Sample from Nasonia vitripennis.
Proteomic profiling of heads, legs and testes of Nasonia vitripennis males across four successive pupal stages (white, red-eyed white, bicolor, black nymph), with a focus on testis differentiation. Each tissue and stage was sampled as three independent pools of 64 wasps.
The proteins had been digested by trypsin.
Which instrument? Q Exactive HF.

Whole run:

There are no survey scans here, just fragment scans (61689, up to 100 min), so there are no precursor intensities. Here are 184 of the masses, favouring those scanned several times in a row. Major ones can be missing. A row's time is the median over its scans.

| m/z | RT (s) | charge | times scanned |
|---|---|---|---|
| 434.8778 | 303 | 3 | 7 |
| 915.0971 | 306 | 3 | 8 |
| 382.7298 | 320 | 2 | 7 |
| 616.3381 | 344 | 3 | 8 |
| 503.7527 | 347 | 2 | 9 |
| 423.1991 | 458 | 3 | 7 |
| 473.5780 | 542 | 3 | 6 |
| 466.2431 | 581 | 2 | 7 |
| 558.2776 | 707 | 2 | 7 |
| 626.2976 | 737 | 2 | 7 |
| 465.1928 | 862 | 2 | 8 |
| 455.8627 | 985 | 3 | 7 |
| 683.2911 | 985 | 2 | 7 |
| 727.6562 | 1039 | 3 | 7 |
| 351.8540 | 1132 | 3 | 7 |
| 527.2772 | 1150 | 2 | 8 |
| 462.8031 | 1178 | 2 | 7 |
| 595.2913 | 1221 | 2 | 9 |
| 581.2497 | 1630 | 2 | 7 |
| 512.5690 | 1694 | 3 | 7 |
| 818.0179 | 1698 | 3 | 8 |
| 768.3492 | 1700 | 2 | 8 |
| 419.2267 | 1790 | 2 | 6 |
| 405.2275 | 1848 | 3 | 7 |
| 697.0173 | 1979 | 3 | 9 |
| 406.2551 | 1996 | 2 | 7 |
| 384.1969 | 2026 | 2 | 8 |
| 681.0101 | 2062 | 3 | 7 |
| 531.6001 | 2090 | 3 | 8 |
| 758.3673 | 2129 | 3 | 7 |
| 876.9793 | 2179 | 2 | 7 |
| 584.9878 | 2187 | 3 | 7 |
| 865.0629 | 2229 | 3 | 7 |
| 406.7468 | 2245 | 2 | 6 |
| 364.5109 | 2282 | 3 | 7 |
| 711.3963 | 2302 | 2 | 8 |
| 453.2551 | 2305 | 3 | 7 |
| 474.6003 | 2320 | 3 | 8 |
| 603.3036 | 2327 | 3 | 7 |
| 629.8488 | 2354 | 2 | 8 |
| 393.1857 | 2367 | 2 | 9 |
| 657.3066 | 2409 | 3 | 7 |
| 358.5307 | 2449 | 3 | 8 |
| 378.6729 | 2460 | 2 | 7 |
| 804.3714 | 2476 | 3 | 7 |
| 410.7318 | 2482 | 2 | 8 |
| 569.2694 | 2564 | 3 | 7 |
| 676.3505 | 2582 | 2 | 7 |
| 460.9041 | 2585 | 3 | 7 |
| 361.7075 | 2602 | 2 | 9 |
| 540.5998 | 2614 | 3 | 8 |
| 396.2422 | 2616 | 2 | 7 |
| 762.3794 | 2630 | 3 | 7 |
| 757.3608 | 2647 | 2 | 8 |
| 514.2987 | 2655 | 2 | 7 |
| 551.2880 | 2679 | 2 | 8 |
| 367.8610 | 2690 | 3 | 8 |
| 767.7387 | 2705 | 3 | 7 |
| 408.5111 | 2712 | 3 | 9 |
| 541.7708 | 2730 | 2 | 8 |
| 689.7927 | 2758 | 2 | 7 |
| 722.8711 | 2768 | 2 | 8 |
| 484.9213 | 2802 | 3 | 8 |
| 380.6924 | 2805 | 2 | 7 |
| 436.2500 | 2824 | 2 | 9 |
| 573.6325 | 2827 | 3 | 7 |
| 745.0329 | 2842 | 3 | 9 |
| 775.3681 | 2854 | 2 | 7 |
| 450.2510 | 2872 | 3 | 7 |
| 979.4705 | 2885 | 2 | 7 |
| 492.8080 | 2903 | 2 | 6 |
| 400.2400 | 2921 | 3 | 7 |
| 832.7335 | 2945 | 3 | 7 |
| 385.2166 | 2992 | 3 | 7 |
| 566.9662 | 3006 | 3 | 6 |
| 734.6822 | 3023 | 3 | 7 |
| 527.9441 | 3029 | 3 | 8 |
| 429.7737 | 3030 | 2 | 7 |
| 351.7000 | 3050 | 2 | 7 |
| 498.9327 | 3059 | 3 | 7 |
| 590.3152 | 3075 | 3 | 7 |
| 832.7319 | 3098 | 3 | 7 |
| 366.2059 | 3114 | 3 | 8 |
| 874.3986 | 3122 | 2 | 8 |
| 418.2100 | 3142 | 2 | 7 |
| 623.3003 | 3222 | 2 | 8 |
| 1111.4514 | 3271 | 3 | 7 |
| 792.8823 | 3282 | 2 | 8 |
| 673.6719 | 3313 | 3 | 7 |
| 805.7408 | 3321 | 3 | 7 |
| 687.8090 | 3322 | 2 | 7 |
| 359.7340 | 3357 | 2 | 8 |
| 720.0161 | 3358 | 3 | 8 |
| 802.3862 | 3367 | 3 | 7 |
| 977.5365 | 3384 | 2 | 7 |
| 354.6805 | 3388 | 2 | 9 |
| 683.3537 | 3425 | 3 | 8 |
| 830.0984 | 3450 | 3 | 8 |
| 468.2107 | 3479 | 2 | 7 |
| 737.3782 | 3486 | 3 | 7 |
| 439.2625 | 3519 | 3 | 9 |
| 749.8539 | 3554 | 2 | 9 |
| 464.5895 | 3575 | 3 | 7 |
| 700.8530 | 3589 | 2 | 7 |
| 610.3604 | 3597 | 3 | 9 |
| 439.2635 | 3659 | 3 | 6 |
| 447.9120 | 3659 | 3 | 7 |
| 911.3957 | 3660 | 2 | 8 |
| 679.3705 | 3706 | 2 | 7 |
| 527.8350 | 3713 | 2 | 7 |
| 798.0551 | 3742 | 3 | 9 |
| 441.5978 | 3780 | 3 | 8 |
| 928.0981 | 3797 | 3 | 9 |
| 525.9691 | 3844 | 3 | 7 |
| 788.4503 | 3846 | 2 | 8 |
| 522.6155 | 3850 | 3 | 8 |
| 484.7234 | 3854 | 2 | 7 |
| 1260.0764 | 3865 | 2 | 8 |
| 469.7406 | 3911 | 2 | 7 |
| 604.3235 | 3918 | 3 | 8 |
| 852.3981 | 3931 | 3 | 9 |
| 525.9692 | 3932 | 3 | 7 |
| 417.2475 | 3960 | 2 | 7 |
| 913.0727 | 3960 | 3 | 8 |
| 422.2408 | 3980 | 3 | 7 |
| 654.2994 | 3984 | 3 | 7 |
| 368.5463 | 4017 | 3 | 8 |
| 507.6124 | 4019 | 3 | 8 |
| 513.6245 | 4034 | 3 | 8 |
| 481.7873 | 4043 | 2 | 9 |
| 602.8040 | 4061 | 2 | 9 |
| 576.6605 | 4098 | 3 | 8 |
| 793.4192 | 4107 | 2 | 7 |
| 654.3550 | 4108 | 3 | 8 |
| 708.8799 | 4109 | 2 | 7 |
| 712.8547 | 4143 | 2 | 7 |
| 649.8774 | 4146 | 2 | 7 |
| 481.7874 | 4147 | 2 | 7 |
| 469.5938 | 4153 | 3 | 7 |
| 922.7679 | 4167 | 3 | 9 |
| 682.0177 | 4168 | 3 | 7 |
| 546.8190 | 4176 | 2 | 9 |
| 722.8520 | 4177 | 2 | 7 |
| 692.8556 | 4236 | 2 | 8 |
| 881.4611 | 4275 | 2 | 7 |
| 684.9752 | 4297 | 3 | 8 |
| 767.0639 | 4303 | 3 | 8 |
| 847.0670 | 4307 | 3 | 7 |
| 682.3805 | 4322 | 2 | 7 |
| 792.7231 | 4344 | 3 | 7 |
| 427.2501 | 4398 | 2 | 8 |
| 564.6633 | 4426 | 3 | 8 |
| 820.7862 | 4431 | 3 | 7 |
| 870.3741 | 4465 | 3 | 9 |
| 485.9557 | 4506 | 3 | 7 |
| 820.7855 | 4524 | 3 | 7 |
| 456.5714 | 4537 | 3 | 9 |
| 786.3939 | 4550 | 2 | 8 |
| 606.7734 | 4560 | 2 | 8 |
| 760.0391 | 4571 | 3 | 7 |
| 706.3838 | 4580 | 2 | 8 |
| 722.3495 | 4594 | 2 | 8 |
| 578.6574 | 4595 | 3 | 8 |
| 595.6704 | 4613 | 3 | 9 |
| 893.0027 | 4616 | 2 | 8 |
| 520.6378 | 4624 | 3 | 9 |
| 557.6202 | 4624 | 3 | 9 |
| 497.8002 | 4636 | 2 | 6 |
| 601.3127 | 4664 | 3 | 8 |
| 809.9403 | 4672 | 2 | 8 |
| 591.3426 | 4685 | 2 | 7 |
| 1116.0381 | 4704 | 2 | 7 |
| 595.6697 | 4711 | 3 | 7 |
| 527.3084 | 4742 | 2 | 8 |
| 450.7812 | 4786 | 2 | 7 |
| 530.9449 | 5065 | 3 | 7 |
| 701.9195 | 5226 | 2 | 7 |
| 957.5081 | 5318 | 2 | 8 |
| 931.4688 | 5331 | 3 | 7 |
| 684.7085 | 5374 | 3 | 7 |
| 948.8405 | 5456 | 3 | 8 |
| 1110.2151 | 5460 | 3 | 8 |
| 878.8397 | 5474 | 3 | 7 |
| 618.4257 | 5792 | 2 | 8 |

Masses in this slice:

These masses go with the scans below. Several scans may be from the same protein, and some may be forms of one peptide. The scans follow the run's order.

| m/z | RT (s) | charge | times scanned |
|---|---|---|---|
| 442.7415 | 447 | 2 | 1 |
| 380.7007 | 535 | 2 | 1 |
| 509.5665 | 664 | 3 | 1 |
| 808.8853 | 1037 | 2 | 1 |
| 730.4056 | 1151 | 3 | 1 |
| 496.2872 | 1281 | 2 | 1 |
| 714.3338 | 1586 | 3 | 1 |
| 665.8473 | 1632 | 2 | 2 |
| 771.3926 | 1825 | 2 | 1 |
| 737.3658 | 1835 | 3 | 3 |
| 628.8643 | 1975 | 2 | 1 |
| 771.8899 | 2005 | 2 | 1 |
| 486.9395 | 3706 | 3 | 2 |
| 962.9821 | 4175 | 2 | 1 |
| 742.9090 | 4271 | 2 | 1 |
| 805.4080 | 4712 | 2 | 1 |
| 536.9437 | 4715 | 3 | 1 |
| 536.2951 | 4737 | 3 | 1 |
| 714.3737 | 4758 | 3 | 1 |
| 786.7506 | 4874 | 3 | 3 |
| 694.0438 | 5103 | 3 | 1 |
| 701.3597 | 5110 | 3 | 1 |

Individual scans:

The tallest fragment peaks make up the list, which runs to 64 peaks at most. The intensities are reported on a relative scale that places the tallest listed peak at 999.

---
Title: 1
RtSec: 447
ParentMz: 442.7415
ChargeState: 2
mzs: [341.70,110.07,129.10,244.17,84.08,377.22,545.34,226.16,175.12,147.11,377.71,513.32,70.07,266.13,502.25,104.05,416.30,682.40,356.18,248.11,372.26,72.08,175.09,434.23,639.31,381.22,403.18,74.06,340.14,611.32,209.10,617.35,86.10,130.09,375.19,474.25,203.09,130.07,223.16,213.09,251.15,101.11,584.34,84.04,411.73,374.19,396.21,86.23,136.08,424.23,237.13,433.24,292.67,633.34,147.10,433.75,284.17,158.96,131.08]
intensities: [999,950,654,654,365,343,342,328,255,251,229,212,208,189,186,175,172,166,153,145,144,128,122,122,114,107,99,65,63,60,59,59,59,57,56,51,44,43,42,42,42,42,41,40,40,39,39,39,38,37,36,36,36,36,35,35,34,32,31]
Interpreted peaks: immonium E-18 = 84.04, immonium K-17 = 84.08, immonium L/I = 86.10, immonium K = 101.11, immonium M = 104.05, immonium H = 110.07, a2 = 175.09, y1 = 175.12, b2 = 203.09, internal AH = 209.10, b3 = 340.14, y5^2 = 341.70, y6^2 = 377.22, y3 = 416.30, precursor-17^2 = 434.23, y4 = 545.34, y5 = 682.40
Likeliest peptide: MAHELKR
Certainty: confident
From: Tumor protein D54 (A0A7M7QHS8)

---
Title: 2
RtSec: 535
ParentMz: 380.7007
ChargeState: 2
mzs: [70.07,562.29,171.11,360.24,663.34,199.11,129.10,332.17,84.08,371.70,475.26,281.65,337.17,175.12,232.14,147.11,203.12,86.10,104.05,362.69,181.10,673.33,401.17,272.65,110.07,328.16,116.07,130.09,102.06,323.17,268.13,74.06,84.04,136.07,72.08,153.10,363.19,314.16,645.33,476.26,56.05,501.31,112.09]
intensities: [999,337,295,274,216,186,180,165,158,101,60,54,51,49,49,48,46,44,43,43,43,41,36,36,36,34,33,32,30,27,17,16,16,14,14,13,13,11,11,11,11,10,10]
Interpreted peaks: immonium P = 70.07, immonium V = 72.08, a1 = 74.06, immonium R-17 = 112.09, a2 = 171.11, y1 = 175.12, b2-18 = 181.10, b2 = 199.11, b3-18 = 268.13, y6-18^2 = 272.65, y6^2 = 281.65, precursor-18^2 = 371.70, y5 = 475.26, y6 = 562.29
Likeliest peptide: TPSVGGSR
Certainty: leaning
Close rivals: PTSVGGSR, doubtful
From: Uncharacterized protein (A0A7M7QMF2), if the peptide is right

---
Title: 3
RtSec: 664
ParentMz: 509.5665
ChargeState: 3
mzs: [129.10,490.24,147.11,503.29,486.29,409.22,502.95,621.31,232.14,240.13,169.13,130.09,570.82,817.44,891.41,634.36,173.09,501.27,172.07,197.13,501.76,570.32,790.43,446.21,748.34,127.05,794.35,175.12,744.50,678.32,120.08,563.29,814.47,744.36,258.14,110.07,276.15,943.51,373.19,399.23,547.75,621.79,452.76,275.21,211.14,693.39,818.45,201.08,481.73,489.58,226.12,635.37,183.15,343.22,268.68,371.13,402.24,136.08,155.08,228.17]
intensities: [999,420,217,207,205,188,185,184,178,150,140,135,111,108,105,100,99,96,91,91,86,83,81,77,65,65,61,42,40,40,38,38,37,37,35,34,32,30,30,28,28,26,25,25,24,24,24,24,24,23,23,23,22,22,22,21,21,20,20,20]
Interpreted peaks: immonium H = 110.07, immonium F = 120.08, b2 = 172.07, y1 = 175.12, y2 = 232.14, y6^2 = 373.19, y8-17^2 = 481.73, y8^2 = 490.24, y9^2 = 547.75, y11^2 = 678.32
Likeliest peptide: GNNFDPHRQNDGR
Certainty: confident
From: PHD and RING finger domain-containing protein 1 (A0A7M7GBF4)

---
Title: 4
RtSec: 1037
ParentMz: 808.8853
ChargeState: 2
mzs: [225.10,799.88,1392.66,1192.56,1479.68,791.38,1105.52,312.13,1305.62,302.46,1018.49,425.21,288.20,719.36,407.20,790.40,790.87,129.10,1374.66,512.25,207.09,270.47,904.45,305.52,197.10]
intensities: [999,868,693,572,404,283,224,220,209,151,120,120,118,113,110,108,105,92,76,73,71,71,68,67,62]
Interpreted peaks: a2 = 197.10, b2-18 = 207.09, b2 = 225.10, y2 = 288.20, b3 = 312.13, b4-18 = 407.20, b4 = 425.21, b5 = 512.25, y6 = 719.36, y7 = 790.40, precursor-18^2 = 799.88, y8 = 904.45, y9 = 1018.49, y10 = 1105.52, y11 = 1192.56, y12 = 1305.62, y13-18 = 1374.66, y13 = 1392.66, y14 = 1479.68
Likeliest peptide: HSSLSSNNASSQELR
Certainty: confident
From: phenylalanine--tRNA ligase (100124102, A0A7M7G8T4)

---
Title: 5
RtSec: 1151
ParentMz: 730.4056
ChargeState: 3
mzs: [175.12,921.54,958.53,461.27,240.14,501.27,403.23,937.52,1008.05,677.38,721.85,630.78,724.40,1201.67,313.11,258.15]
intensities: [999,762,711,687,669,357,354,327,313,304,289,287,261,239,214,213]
Interpreted peaks: none made
Likeliest peptide: no confident match

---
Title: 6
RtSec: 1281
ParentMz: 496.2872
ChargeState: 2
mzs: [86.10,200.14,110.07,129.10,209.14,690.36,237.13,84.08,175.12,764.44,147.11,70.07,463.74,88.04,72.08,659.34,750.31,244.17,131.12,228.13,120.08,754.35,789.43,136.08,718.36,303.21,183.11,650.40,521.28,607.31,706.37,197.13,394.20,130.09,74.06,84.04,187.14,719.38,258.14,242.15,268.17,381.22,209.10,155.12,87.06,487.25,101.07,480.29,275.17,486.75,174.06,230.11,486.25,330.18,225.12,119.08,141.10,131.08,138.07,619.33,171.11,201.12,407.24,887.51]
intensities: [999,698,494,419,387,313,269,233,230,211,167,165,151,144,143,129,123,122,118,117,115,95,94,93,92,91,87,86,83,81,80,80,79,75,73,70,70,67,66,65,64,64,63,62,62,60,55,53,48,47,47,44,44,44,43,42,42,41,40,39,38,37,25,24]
Interpreted peaks: immonium P = 70.07, immonium V = 72.08, immonium K-17 = 84.08, immonium L/I = 86.10, a1 = 87.06, immonium H = 110.07, y1-18 = 129.10, y1-17 = 130.09, y1 = 147.11, internal GI = 171.11, a2 = 200.14, internal VH-28 = 209.14, b2 = 228.13, internal VH = 237.13, y2 = 244.17, y3 = 381.22, y4 = 480.29, y6 = 650.40, y7 = 764.44
Likeliest peptide: NINGIVHPK
Certainty: confident
From: Pentatricopeptide repeat-containing protein 2, mitochondrial (100121091, A0A7M7LJG7)

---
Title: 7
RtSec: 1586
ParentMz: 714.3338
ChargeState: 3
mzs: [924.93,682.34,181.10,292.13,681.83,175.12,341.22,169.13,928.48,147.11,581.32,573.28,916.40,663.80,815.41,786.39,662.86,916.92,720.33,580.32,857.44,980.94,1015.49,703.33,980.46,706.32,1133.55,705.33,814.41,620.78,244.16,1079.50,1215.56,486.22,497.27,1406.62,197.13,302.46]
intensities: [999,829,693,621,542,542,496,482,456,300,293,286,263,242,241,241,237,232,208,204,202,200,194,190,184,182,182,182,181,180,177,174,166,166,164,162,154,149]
Interpreted peaks: y1 = 147.11, b2 = 292.13, y4 = 580.32, y4 iso1 = 581.32, y11^2 = 703.33, y6 = 814.41, y15^2 = 924.93, y16-17^2 = 980.46, y8 = 1015.49
Likeliest peptide: YQSNNKFNESNSFNYRK as its M+1 isotope
Certainty: fairly confident
From: Pentatricopeptide repeat-containing protein 2, mitochondrial (100121091, A0A7M7LJG7)

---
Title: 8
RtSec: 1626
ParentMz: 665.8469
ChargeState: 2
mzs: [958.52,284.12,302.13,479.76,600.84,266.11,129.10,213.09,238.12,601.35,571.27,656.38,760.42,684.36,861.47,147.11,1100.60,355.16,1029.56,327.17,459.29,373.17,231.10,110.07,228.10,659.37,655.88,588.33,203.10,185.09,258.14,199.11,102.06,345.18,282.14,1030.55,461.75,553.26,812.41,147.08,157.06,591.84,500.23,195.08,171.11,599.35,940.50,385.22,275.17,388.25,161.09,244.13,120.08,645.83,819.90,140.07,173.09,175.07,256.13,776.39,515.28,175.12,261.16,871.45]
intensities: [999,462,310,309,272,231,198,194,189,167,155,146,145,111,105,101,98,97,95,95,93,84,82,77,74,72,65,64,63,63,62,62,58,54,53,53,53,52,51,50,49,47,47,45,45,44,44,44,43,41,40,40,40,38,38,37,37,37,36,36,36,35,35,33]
Interpreted peaks: a1 = 102.06, y1-18 = 129.10, y1 = 147.11, internal PT-28 = 171.11, internal TA = 173.09, internal PT = 199.11, a2 = 203.10, b2-18 = 213.09, b2 = 231.10, internal TAA = 244.13, y2-17 = 258.14, y2 = 275.17, b3-18 = 284.12, b3 = 302.13, a4 = 345.18, b4-18 = 355.16, b4 = 373.17, y3 = 388.25, y4 = 459.29, y9^2 = 479.76, internal PTTAE = 500.23, y10^2 = 515.28, b6-18 = 553.26, b6 = 571.27, y5 = 588.33, y6 = 659.37, y7 = 760.42, y8 = 861.47, y9-18 = 940.50, y9 = 958.52, y10 = 1029.56, y11 = 1100.60
Likeliest peptide: ETAAPTTAEAIQK
Certainty: confident
From: Charged multivesicular body protein 4b (A0A7M7G9V5)

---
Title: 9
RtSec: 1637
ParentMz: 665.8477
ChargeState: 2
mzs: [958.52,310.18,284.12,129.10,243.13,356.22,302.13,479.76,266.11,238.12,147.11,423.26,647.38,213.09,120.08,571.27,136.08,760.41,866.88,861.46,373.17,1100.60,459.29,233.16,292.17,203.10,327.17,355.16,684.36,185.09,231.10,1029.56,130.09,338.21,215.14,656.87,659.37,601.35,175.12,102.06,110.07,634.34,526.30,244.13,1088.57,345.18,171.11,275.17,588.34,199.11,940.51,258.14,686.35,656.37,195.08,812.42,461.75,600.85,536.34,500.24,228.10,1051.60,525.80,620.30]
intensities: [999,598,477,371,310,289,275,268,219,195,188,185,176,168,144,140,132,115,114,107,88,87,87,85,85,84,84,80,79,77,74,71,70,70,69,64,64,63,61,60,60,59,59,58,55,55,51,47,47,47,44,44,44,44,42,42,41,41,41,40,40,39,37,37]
Same precursor as scan 8 and at about the same time. The peaks in common include that scan's y5, y6, y7, y8, y9, y9^2, y10 and y11.
Interpreted peaks: a1 = 102.06, y1-18 = 129.10, y1-17 = 130.09, y1 = 147.11, internal PT-28 = 171.11, internal PT = 199.11, a2 = 203.10, b2-18 = 213.09, b2 = 231.10, y2-17 = 258.14, y2 = 275.17, b3-18 = 284.12, b3 = 302.13, a4 = 345.18, b4-18 = 355.16, b4 = 373.17, y4 = 459.29, y9^2 = 479.76, internal PTTAE = 500.24, b6 = 571.27, y5 = 588.34, y6 = 659.37, y7 = 760.41, y8 = 861.46, y9-18 = 940.51, y9 = 958.52, y10 = 1029.56, y11 = 1100.60
Likeliest peptide: ETAAPTTAEAIQK
Certainty: confident
From: Charged multivesicular body protein 4b (A0A7M7G9V5)

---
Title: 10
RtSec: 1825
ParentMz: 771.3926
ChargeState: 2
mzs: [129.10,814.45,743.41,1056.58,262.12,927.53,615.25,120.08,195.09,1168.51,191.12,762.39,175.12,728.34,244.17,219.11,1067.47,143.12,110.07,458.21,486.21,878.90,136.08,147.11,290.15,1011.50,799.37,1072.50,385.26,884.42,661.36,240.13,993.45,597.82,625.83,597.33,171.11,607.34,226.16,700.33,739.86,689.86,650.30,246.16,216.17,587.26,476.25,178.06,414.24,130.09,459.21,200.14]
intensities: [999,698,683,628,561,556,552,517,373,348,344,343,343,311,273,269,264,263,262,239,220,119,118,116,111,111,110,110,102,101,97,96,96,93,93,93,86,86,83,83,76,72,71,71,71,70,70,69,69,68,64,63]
Interpreted peaks: immonium H = 110.07, immonium Y = 136.08, internal VA-28 = 143.12, internal VA = 171.11, y1 = 175.12, internal GH = 195.09, y2 = 246.16, a5 = 458.21, b5 = 486.21, a6 = 587.26, y11^2 = 597.33, y11^2 iso1 = 597.82, b6 = 615.25, y12^2 = 625.83, y13^2 = 661.36, y14^2 = 689.86, b7 = 728.34, y7 = 743.41, precursor-18^2 = 762.39, b8 = 799.37, y8 = 814.45, y9 = 927.53, y10 = 1056.58
Likeliest peptide: YGAGHEIAGQVNVAR
Certainty: confident
From: phenylalanine--tRNA ligase (100124102, A0A7M7G8T4)

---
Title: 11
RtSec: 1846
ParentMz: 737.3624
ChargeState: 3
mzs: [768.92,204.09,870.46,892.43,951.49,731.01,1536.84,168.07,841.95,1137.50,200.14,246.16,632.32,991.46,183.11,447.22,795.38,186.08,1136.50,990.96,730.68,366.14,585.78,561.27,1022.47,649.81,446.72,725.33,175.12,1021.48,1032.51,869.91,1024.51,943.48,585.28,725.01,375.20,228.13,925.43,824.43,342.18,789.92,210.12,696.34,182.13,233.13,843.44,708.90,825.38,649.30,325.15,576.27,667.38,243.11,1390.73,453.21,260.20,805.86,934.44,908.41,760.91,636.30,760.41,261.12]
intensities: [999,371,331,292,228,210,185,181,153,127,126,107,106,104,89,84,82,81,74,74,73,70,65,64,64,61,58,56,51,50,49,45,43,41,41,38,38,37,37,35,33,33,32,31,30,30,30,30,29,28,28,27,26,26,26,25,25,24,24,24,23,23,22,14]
Interpreted peaks: none made
Likeliest peptide: unidentified
Part of the spectrum fits: QVNQKDETKDEPYAWEAR, 3+, precursor 736.35. Ions: y1 = 175.12, b2 = 228.13, y2 = 246.16, b3 = 342.18, y3 = 375.20, y4 = 561.27, y5 = 632.32, y6 = 795.38, y7 = 892.43, y8 = 1021.48, y9 = 1136.50

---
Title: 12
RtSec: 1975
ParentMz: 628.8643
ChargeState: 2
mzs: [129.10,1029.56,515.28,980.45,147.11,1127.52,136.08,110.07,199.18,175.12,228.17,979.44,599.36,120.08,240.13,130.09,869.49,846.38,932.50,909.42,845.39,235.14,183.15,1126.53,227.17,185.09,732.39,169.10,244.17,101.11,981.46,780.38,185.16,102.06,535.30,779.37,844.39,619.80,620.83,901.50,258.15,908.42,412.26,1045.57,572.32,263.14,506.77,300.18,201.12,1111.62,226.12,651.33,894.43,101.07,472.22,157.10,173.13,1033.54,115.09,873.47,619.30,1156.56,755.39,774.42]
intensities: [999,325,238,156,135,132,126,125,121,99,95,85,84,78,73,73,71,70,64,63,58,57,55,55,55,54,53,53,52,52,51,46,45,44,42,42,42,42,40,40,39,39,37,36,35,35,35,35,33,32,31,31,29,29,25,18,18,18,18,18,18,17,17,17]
Interpreted peaks: immonium Q = 101.07, a1 = 101.11, y1-18 = 129.10, y1-17 = 130.09, y1 = 147.11, b2 = 228.17, y2-17 = 258.15, b4 = 412.26, y9-17^2 = 506.77, y9^2 = 515.28, y6 = 732.39, y8 = 932.50, y9 = 1029.56
Likeliest peptide: KVPSITDQIQK
Certainty: confident
From: phenylalanine--tRNA ligase (100124102, A0A7M7G8T4)

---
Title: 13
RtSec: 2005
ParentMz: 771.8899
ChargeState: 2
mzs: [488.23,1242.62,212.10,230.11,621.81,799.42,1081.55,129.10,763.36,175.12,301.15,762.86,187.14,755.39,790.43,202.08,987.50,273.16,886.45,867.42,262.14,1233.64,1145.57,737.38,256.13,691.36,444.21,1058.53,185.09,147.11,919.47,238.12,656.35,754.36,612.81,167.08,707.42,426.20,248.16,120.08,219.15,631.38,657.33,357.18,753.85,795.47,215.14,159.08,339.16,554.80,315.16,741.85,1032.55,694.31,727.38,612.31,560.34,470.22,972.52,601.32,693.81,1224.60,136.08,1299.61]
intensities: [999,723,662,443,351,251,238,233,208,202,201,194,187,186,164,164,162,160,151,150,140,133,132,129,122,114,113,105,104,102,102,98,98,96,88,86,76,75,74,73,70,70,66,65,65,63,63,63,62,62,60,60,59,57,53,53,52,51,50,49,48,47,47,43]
Interpreted peaks: y1-18 = 129.10, y1 = 147.11, b2 = 159.08, internal PS-18 = 167.08, internal PS = 185.09, internal TI-28 = 187.14, b3-18 = 212.10, internal TI = 215.14, b3 = 230.11, internal APS-18 = 238.12, internal APS = 256.13, y2 = 262.14, a4 = 273.16, b4 = 301.15, internal PSATS = 444.21, y4-18 = 470.22, y4 = 488.23, y5 = 601.32, y12-18^2 = 612.81, y12^2 = 621.81, y7 = 799.42, y8 = 886.45, y9 = 987.50, y10 = 1058.53, y11 = 1145.57, y12 = 1242.62
Likeliest peptide: ASAAPSATSPTIPEDK
Certainty: confident
From: Tumor protein D54 (A0A7M7QHS8)

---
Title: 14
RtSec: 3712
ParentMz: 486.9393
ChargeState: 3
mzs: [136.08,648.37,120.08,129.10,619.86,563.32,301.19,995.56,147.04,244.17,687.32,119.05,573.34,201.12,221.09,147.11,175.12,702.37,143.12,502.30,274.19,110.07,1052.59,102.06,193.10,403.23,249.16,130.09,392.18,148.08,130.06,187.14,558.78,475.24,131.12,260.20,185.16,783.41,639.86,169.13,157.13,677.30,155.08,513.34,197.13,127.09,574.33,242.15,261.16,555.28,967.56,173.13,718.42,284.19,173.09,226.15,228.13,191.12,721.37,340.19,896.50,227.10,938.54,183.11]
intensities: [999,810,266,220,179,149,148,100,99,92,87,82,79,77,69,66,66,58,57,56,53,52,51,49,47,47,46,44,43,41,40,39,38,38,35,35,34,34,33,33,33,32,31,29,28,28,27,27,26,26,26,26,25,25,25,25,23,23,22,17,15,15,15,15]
Interpreted peaks: internal GP-28 = 127.09, y1-18 = 129.10, y1-17 = 130.09, immonium Y = 136.08, y1 = 147.11, internal GP = 155.08, a2 = 193.10, b2 = 221.09, y2-18 = 226.15, internal LN = 228.13, y2 = 244.17, y3 = 301.19, y5 = 513.34, y10^2 = 563.32, y11^2 = 619.86, y12-17^2 = 639.86, y12^2 = 648.37
Likeliest peptide: YGLNNIRDLVGPK
Certainty: confident
From: phenylalanine--tRNA ligase (100124102, A0A7M7G8T4)

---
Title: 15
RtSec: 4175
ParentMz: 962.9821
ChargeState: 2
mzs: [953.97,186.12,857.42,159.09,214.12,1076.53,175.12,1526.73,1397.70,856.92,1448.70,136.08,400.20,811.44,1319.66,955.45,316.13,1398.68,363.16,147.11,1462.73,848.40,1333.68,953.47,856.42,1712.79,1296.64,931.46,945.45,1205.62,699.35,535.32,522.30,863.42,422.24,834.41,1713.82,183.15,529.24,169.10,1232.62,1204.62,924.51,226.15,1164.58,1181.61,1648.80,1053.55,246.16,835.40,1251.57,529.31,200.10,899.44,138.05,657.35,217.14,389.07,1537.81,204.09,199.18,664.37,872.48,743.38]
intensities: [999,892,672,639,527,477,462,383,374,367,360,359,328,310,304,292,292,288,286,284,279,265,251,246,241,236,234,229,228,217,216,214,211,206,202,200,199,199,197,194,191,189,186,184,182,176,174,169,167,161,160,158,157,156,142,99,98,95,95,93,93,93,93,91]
Interpreted peaks: immonium Y = 136.08, y1 = 175.12, b2 = 200.10, y2 = 246.16, b3 = 363.16, y7 = 834.41, b7 = 848.40, y8-18 = 945.45, precursor-18^2 = 953.47, precursor-17^2 = 953.97, y9 = 1076.53, y10 = 1204.62, y10 iso1 = 1205.62, y11 = 1319.66, y12 = 1448.70
Likeliest peptide: QAYLEDKIENELMTAR as its M+1 isotope
Certainty: confident
From: Charged multivesicular body protein 4b (A0A7M7G9V5)

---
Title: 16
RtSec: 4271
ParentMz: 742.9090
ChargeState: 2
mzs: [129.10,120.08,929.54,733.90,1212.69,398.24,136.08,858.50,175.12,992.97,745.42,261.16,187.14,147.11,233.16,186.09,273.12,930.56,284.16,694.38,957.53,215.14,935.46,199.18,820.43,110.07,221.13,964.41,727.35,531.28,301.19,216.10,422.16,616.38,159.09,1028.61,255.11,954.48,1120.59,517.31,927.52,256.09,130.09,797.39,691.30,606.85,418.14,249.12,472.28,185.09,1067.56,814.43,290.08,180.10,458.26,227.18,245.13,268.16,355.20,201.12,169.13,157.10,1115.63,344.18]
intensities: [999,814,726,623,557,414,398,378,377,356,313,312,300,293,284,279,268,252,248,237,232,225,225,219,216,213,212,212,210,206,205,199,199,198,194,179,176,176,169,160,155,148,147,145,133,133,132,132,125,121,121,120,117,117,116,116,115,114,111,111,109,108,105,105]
Interpreted peaks: y1 = 175.12, b2 = 186.09, a3 = 245.13, b3-18 = 255.11, b3-17 = 256.09, b3 = 273.12, internal PSV = 284.16, internal PSVA = 355.20, y5 = 517.31, y12^2 = 606.85, y6 = 616.38, precursor-18^2 = 733.90, y7 = 745.42, y8 = 858.50, y9 = 929.54, y10 = 1028.61, y11 = 1115.63, y12 = 1212.69
Likeliest peptide: QGSPSVALEVASLAR
Certainty: confident
From: Pentatricopeptide repeat-containing protein 2, mitochondrial (100121091, A0A7M7LJG7)

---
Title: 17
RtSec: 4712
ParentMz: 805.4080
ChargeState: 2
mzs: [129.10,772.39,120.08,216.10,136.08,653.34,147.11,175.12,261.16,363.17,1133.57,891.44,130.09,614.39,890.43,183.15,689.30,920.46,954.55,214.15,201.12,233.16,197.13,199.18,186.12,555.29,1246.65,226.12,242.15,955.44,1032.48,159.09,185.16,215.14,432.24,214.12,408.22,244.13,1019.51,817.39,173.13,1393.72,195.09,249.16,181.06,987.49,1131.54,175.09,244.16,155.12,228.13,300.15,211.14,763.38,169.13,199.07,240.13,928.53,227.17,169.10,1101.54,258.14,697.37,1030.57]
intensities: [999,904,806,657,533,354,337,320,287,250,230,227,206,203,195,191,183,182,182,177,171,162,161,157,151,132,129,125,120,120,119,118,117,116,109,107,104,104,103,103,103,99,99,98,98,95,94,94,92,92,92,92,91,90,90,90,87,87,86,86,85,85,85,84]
Interpreted peaks: immonium F = 120.08, y1-18 = 129.10, y1-17 = 130.09, y1 = 147.11, b2-17 = 199.07, b2 = 216.10, y2-17 = 244.13, y2 = 261.16, b3 = 363.17, y3 = 408.22, y4 = 555.29, y11^2 = 697.37, y7 = 920.46, y9 = 1133.57, y10 = 1246.65, y11 = 1393.72
Likeliest peptide: SQFLNVDHLFFNK as its M+1 isotope
Certainty: confident
From: Pentatricopeptide repeat-containing protein 2, mitochondrial (100121091, A0A7M7LJG7)

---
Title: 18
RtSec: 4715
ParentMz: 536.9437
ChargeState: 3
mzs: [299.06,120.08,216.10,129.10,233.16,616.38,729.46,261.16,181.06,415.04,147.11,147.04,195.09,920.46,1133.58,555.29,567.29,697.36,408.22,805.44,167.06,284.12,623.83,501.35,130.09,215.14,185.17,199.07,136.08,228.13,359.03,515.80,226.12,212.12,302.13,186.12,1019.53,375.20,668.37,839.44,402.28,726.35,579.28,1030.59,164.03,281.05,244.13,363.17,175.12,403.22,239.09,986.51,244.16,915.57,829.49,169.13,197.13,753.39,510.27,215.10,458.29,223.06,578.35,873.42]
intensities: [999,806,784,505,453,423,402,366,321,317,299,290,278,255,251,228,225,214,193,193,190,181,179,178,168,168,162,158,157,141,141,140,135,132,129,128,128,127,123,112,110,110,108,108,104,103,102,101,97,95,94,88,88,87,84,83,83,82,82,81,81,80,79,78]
Interpreted peaks: immonium F = 120.08, y1-18 = 129.10, y1-17 = 130.09, y1 = 147.11, b2-17 = 199.07, b2 = 216.10, y2-17 = 244.13, y2 = 261.16, b3 = 363.17, internal FLN = 375.20, y6^2 = 403.22, y3 = 408.22, y8^2 = 510.27, y4 = 555.29, y9^2 = 567.29, y10^2 = 623.83, y5 = 668.37, y11^2 = 697.36, y6 = 805.44, y7 = 920.46, y8 = 1019.53, y9 = 1133.58
Likeliest peptide: SQFLNVDHLFFNK
Certainty: confident
From: Pentatricopeptide repeat-containing protein 2, mitochondrial (100121091, A0A7M7LJG7)

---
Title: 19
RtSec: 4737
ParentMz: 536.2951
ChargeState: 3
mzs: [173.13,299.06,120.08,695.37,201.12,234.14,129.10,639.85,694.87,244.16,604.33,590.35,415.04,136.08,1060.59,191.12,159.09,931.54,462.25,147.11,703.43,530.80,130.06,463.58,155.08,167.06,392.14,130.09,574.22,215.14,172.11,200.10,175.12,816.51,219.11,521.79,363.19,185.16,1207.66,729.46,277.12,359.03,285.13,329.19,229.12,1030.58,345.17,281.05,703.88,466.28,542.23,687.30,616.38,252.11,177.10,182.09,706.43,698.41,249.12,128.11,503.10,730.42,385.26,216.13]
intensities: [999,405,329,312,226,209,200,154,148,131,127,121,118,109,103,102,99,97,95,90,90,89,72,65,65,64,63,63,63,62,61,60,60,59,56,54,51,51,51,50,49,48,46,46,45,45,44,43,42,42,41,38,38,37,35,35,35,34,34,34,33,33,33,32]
Interpreted peaks: immonium F = 120.08, y1-18 = 129.10, y1-17 = 130.09, y1 = 147.11, internal QA-28 = 172.11, a2 = 173.13, internal AF-28 = 191.12, internal QA = 200.10, b2 = 201.12, y2-18 = 216.13, internal AF = 219.11, internal DL = 229.12, y2 = 234.14, internal FE-28 = 249.12, internal FE = 277.12, b3 = 329.19, y3-18 = 345.17, y3 = 363.19, internal FED = 392.14, y4 = 462.25, y8^2 = 466.28, y9-18^2 = 521.79, y9^2 = 530.80, y5 = 590.35, y10^2 = 604.33, y11^2 = 639.85, y12-18^2 = 694.87, y12-17^2 = 695.37, y6 = 703.43, y12^2 = 703.88, y7 = 816.51, y8 = 931.54, y9 = 1060.59, y10 = 1207.66
Likeliest peptide: SLQAFEDLLKVESK
Certainty: confident
From: phenylalanine--tRNA ligase (100124102, A0A7M7G8T4)

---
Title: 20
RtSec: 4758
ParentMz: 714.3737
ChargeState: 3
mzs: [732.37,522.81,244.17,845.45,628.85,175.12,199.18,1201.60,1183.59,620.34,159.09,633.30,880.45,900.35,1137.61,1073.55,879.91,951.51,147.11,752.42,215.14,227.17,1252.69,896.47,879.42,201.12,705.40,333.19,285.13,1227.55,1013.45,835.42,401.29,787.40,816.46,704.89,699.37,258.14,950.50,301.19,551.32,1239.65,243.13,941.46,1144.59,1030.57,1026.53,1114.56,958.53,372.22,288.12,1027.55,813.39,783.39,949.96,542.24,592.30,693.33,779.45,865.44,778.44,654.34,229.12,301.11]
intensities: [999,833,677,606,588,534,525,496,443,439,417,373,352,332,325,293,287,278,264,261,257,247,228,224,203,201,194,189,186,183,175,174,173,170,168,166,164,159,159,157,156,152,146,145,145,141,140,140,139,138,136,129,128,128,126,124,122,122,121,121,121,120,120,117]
Interpreted peaks: y1 = 147.11, immonium W = 159.09, a2 = 215.14, b2 = 243.13, internal TAD = 288.12, internal NDA = 301.11, y2 = 333.19, b11^2 = 592.30, y5 = 633.30, y6 = 732.37, b7 = 783.39, y7 = 845.45, b8 = 896.47, y8 = 958.53, y9 = 1073.55, y10 = 1144.59, b11 = 1183.59
Likeliest peptide: IEKPEADLTADLLVNDAWK
Certainty: confident
From: phenylalanine--tRNA ligase (100124102, A0A7M7G8T4)
Probably mixed in: HFEQWGDIVDVVVMKDPK, 3+, precursor 714.69. Ions: y2 = 244.17, b2 = 285.13, b4 = 542.24, y7 = 816.46, b8 = 1013.45, b10 = 1227.55

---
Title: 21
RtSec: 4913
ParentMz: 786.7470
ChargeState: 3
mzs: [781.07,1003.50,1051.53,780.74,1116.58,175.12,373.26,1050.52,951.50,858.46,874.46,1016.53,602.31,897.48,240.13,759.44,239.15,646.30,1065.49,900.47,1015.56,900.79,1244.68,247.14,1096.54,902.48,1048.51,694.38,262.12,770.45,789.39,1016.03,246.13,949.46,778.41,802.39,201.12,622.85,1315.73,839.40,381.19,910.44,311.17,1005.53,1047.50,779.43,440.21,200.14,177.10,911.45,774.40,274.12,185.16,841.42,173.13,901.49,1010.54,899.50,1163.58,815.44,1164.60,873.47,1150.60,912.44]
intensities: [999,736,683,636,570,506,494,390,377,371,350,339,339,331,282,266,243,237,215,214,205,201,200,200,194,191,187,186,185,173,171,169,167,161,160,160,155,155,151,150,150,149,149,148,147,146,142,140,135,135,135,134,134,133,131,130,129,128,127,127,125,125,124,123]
Interpreted peaks: y1 = 175.12, internal KA = 200.14, b2-18 = 239.15, b2-17 = 240.13, b3-17 = 311.17, b4-17 = 440.21, y10^2 = 622.85, y6 = 759.44, y13^2 = 779.43, precursor-18^3 = 780.74, precursor-17^3 = 781.07, y15^2 = 858.46, y7 = 874.46, y16^2 = 951.50, y8 = 1003.50, y17^2 = 1016.03, y17^2 iso1 = 1016.53, y18^2 = 1051.53, b10-18 = 1096.54, y9 = 1116.58, y10 = 1244.68, y11 = 1315.73
Likeliest peptide: QKAEWSAELAKIEDEIQTLR
Certainty: confident
From: Tumor protein D54 (A0A7M7QHS8)
Probably mixed in: GFGFITFAEPGSVDK, 2+, precursor 786.39. Ions: b3 = 262.12, y6 = 602.31, y8 = 802.39, b8 = 841.42, y9 = 949.46, y10 = 1050.52

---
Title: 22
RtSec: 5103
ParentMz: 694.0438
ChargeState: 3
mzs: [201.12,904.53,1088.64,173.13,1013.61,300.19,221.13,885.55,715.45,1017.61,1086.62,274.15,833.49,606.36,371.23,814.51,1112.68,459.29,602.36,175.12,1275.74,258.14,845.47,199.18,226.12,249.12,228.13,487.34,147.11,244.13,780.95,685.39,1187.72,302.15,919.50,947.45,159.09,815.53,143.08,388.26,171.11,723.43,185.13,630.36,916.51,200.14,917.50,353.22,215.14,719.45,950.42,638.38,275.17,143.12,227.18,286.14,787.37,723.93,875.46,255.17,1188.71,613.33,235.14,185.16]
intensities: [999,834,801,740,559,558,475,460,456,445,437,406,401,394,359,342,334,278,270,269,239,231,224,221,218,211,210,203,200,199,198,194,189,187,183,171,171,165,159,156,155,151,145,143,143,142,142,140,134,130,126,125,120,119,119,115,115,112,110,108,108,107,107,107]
Interpreted peaks: b2 = 143.08, y1 = 175.12, y3-17^2 = 200.14, b3-18 = 226.12, b3 = 244.13, internal DGL = 286.14, y4 = 487.34, y5 = 602.36, y11^2 = 638.38, y6 = 715.45, y13^2 = 723.43, y14^2 = 780.95, b8-18 = 787.37, y7 = 814.51, y15^2 = 845.47, y8 = 885.55, b9-18 = 950.42, y9 = 1013.61, y10 = 1112.68, y11 = 1275.74
Likeliest peptide: AATFEDGLYVQAVIDALKR
Certainty: confident
From: Glucose-fructose oxidoreductase domain-containing protein 1 (100114680, A0A7M7GHY3)

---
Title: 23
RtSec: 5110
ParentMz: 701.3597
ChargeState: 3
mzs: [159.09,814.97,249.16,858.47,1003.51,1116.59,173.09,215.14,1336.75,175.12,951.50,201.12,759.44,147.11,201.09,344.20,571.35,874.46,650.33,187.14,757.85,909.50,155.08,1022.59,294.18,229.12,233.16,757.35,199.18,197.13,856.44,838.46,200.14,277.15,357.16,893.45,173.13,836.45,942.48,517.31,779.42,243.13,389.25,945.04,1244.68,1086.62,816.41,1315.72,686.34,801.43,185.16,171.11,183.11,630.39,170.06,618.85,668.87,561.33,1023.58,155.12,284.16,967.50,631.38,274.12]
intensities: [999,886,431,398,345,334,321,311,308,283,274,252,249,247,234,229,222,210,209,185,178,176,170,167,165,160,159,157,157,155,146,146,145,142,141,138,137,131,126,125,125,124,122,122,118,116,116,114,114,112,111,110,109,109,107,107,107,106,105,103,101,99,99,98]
Against scan 21, this peptide measures about 256.16 Da lighter. Recurring here: that scan's y7, y8, y9, y10, y11, y13^2, y15^2 and y16^2.
Interpreted peaks: immonium W = 159.09, a2 = 173.09, y1 = 175.12, b2 = 201.09, y3 = 389.25, y4 = 517.31, y5 = 630.39, y6 = 759.44, y13^2 = 779.42, y7-18 = 856.44, y15^2 = 858.47, y7 = 874.46, y16^2 = 951.50, y8 = 1003.51, y9 = 1116.59, y10 = 1244.68, y11 = 1315.72
Likeliest peptide: AEWSAELAKIEDEIQTLR
Certainty: fairly confident
From: Tumor protein D54 (A0A7M7QHS8)

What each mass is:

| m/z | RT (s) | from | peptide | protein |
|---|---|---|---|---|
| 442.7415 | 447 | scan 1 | MAHELKR | Tumor protein D54 (A0A7M7QHS8) |
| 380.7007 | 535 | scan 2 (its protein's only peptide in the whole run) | TPSVGGSR (uncertain) | Uncharacterized protein (A0A7M7QMF2), if the peptide is right (rests on one peptide) |
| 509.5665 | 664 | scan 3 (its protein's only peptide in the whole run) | GNNFDPHRQNDGR | PHD and RING finger domain-containing protein 1 (A0A7M7GBF4) (rests on one peptide) |
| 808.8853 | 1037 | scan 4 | HSSLSSNNASSQELR | phenylalanine--tRNA ligase (A0A7M7G8T4) |
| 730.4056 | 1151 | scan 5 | unknown | - |
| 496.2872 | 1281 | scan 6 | NINGIVHPK | Pentatricopeptide repeat-containing protein 2, mitochondrial (A0A7M7LJG7) |
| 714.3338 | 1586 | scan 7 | YQSNNKFNESNSFNYRK as its M+1 isotope | Pentatricopeptide repeat-containing protein 2, mitochondrial (A0A7M7LJG7) |
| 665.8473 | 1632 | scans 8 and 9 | ETAAPTTAEAIQK | Charged multivesicular body protein 4b (A0A7M7G9V5) |
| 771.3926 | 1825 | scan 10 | YGAGHEIAGQVNVAR | phenylalanine--tRNA ligase (A0A7M7G8T4) |
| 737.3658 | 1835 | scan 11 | unknown | - |
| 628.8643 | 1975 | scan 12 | KVPSITDQIQK | phenylalanine--tRNA ligase (A0A7M7G8T4) |
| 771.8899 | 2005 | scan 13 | ASAAPSATSPTIPEDK | Tumor protein D54 (A0A7M7QHS8) |
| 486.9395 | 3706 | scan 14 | YGLNNIRDLVGPK | phenylalanine--tRNA ligase (A0A7M7G8T4) |
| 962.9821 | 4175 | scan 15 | QAYLEDKIENELMTAR as its M+1 isotope | Charged multivesicular body protein 4b (A0A7M7G9V5) |
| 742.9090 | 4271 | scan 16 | QGSPSVALEVASLAR | Pentatricopeptide repeat-containing protein 2, mitochondrial (A0A7M7LJG7) |
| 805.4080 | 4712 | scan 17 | SQFLNVDHLFFNK as its M+1 isotope | Pentatricopeptide repeat-containing protein 2, mitochondrial (A0A7M7LJG7) |
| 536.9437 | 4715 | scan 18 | SQFLNVDHLFFNK | Pentatricopeptide repeat-containing protein 2, mitochondrial (A0A7M7LJG7) |
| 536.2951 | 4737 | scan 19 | SLQAFEDLLKVESK | phenylalanine--tRNA ligase (A0A7M7G8T4) |
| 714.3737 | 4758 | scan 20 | IEKPEADLTADLLVNDAWK | phenylalanine--tRNA ligase (A0A7M7G8T4) |
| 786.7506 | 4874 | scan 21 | QKAEWSAELAKIEDEIQTLR | Tumor protein D54 (A0A7M7QHS8) |
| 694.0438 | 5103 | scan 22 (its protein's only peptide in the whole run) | AATFEDGLYVQAVIDALKR | Glucose-fructose oxidoreductase domain-containing protein 1 (A0A7M7GHY3) (rests on one peptide) |
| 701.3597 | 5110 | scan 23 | AEWSAELAKIEDEIQTLR | Tumor protein D54 (A0A7M7QHS8) |

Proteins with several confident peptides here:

- Scans 1, 13, 21 and 23: 4 peptides of Tumor protein D54 (A0A7M7QHS8). These scans cover residues 163-182, 191-197 and 324-339 of its 342 residues.
- Scans 4, 10, 12, 14, 19 and 20: 6 peptides of phenylalanine--tRNA ligase (100124102, A0A7M7G8T4). These scans cover residues 41-54, 128-138, 180-198, 464-476, 563-577 and 613-627 of its 702 residues.
- Scans 6, 7, 16, 17 and 18: 4 peptides of Pentatricopeptide repeat-containing protein 2, mitochondrial (100121091, A0A7M7LJG7). These scans cover residues 52-64, 182-190, 241-255 and 376-392 of its 398 residues.
- Scans 8, 9 and 15: 2 peptides of Charged multivesicular body protein 4b (A0A7M7G9V5). These scans cover residues 13-25 and 37-52 of its 220 residues.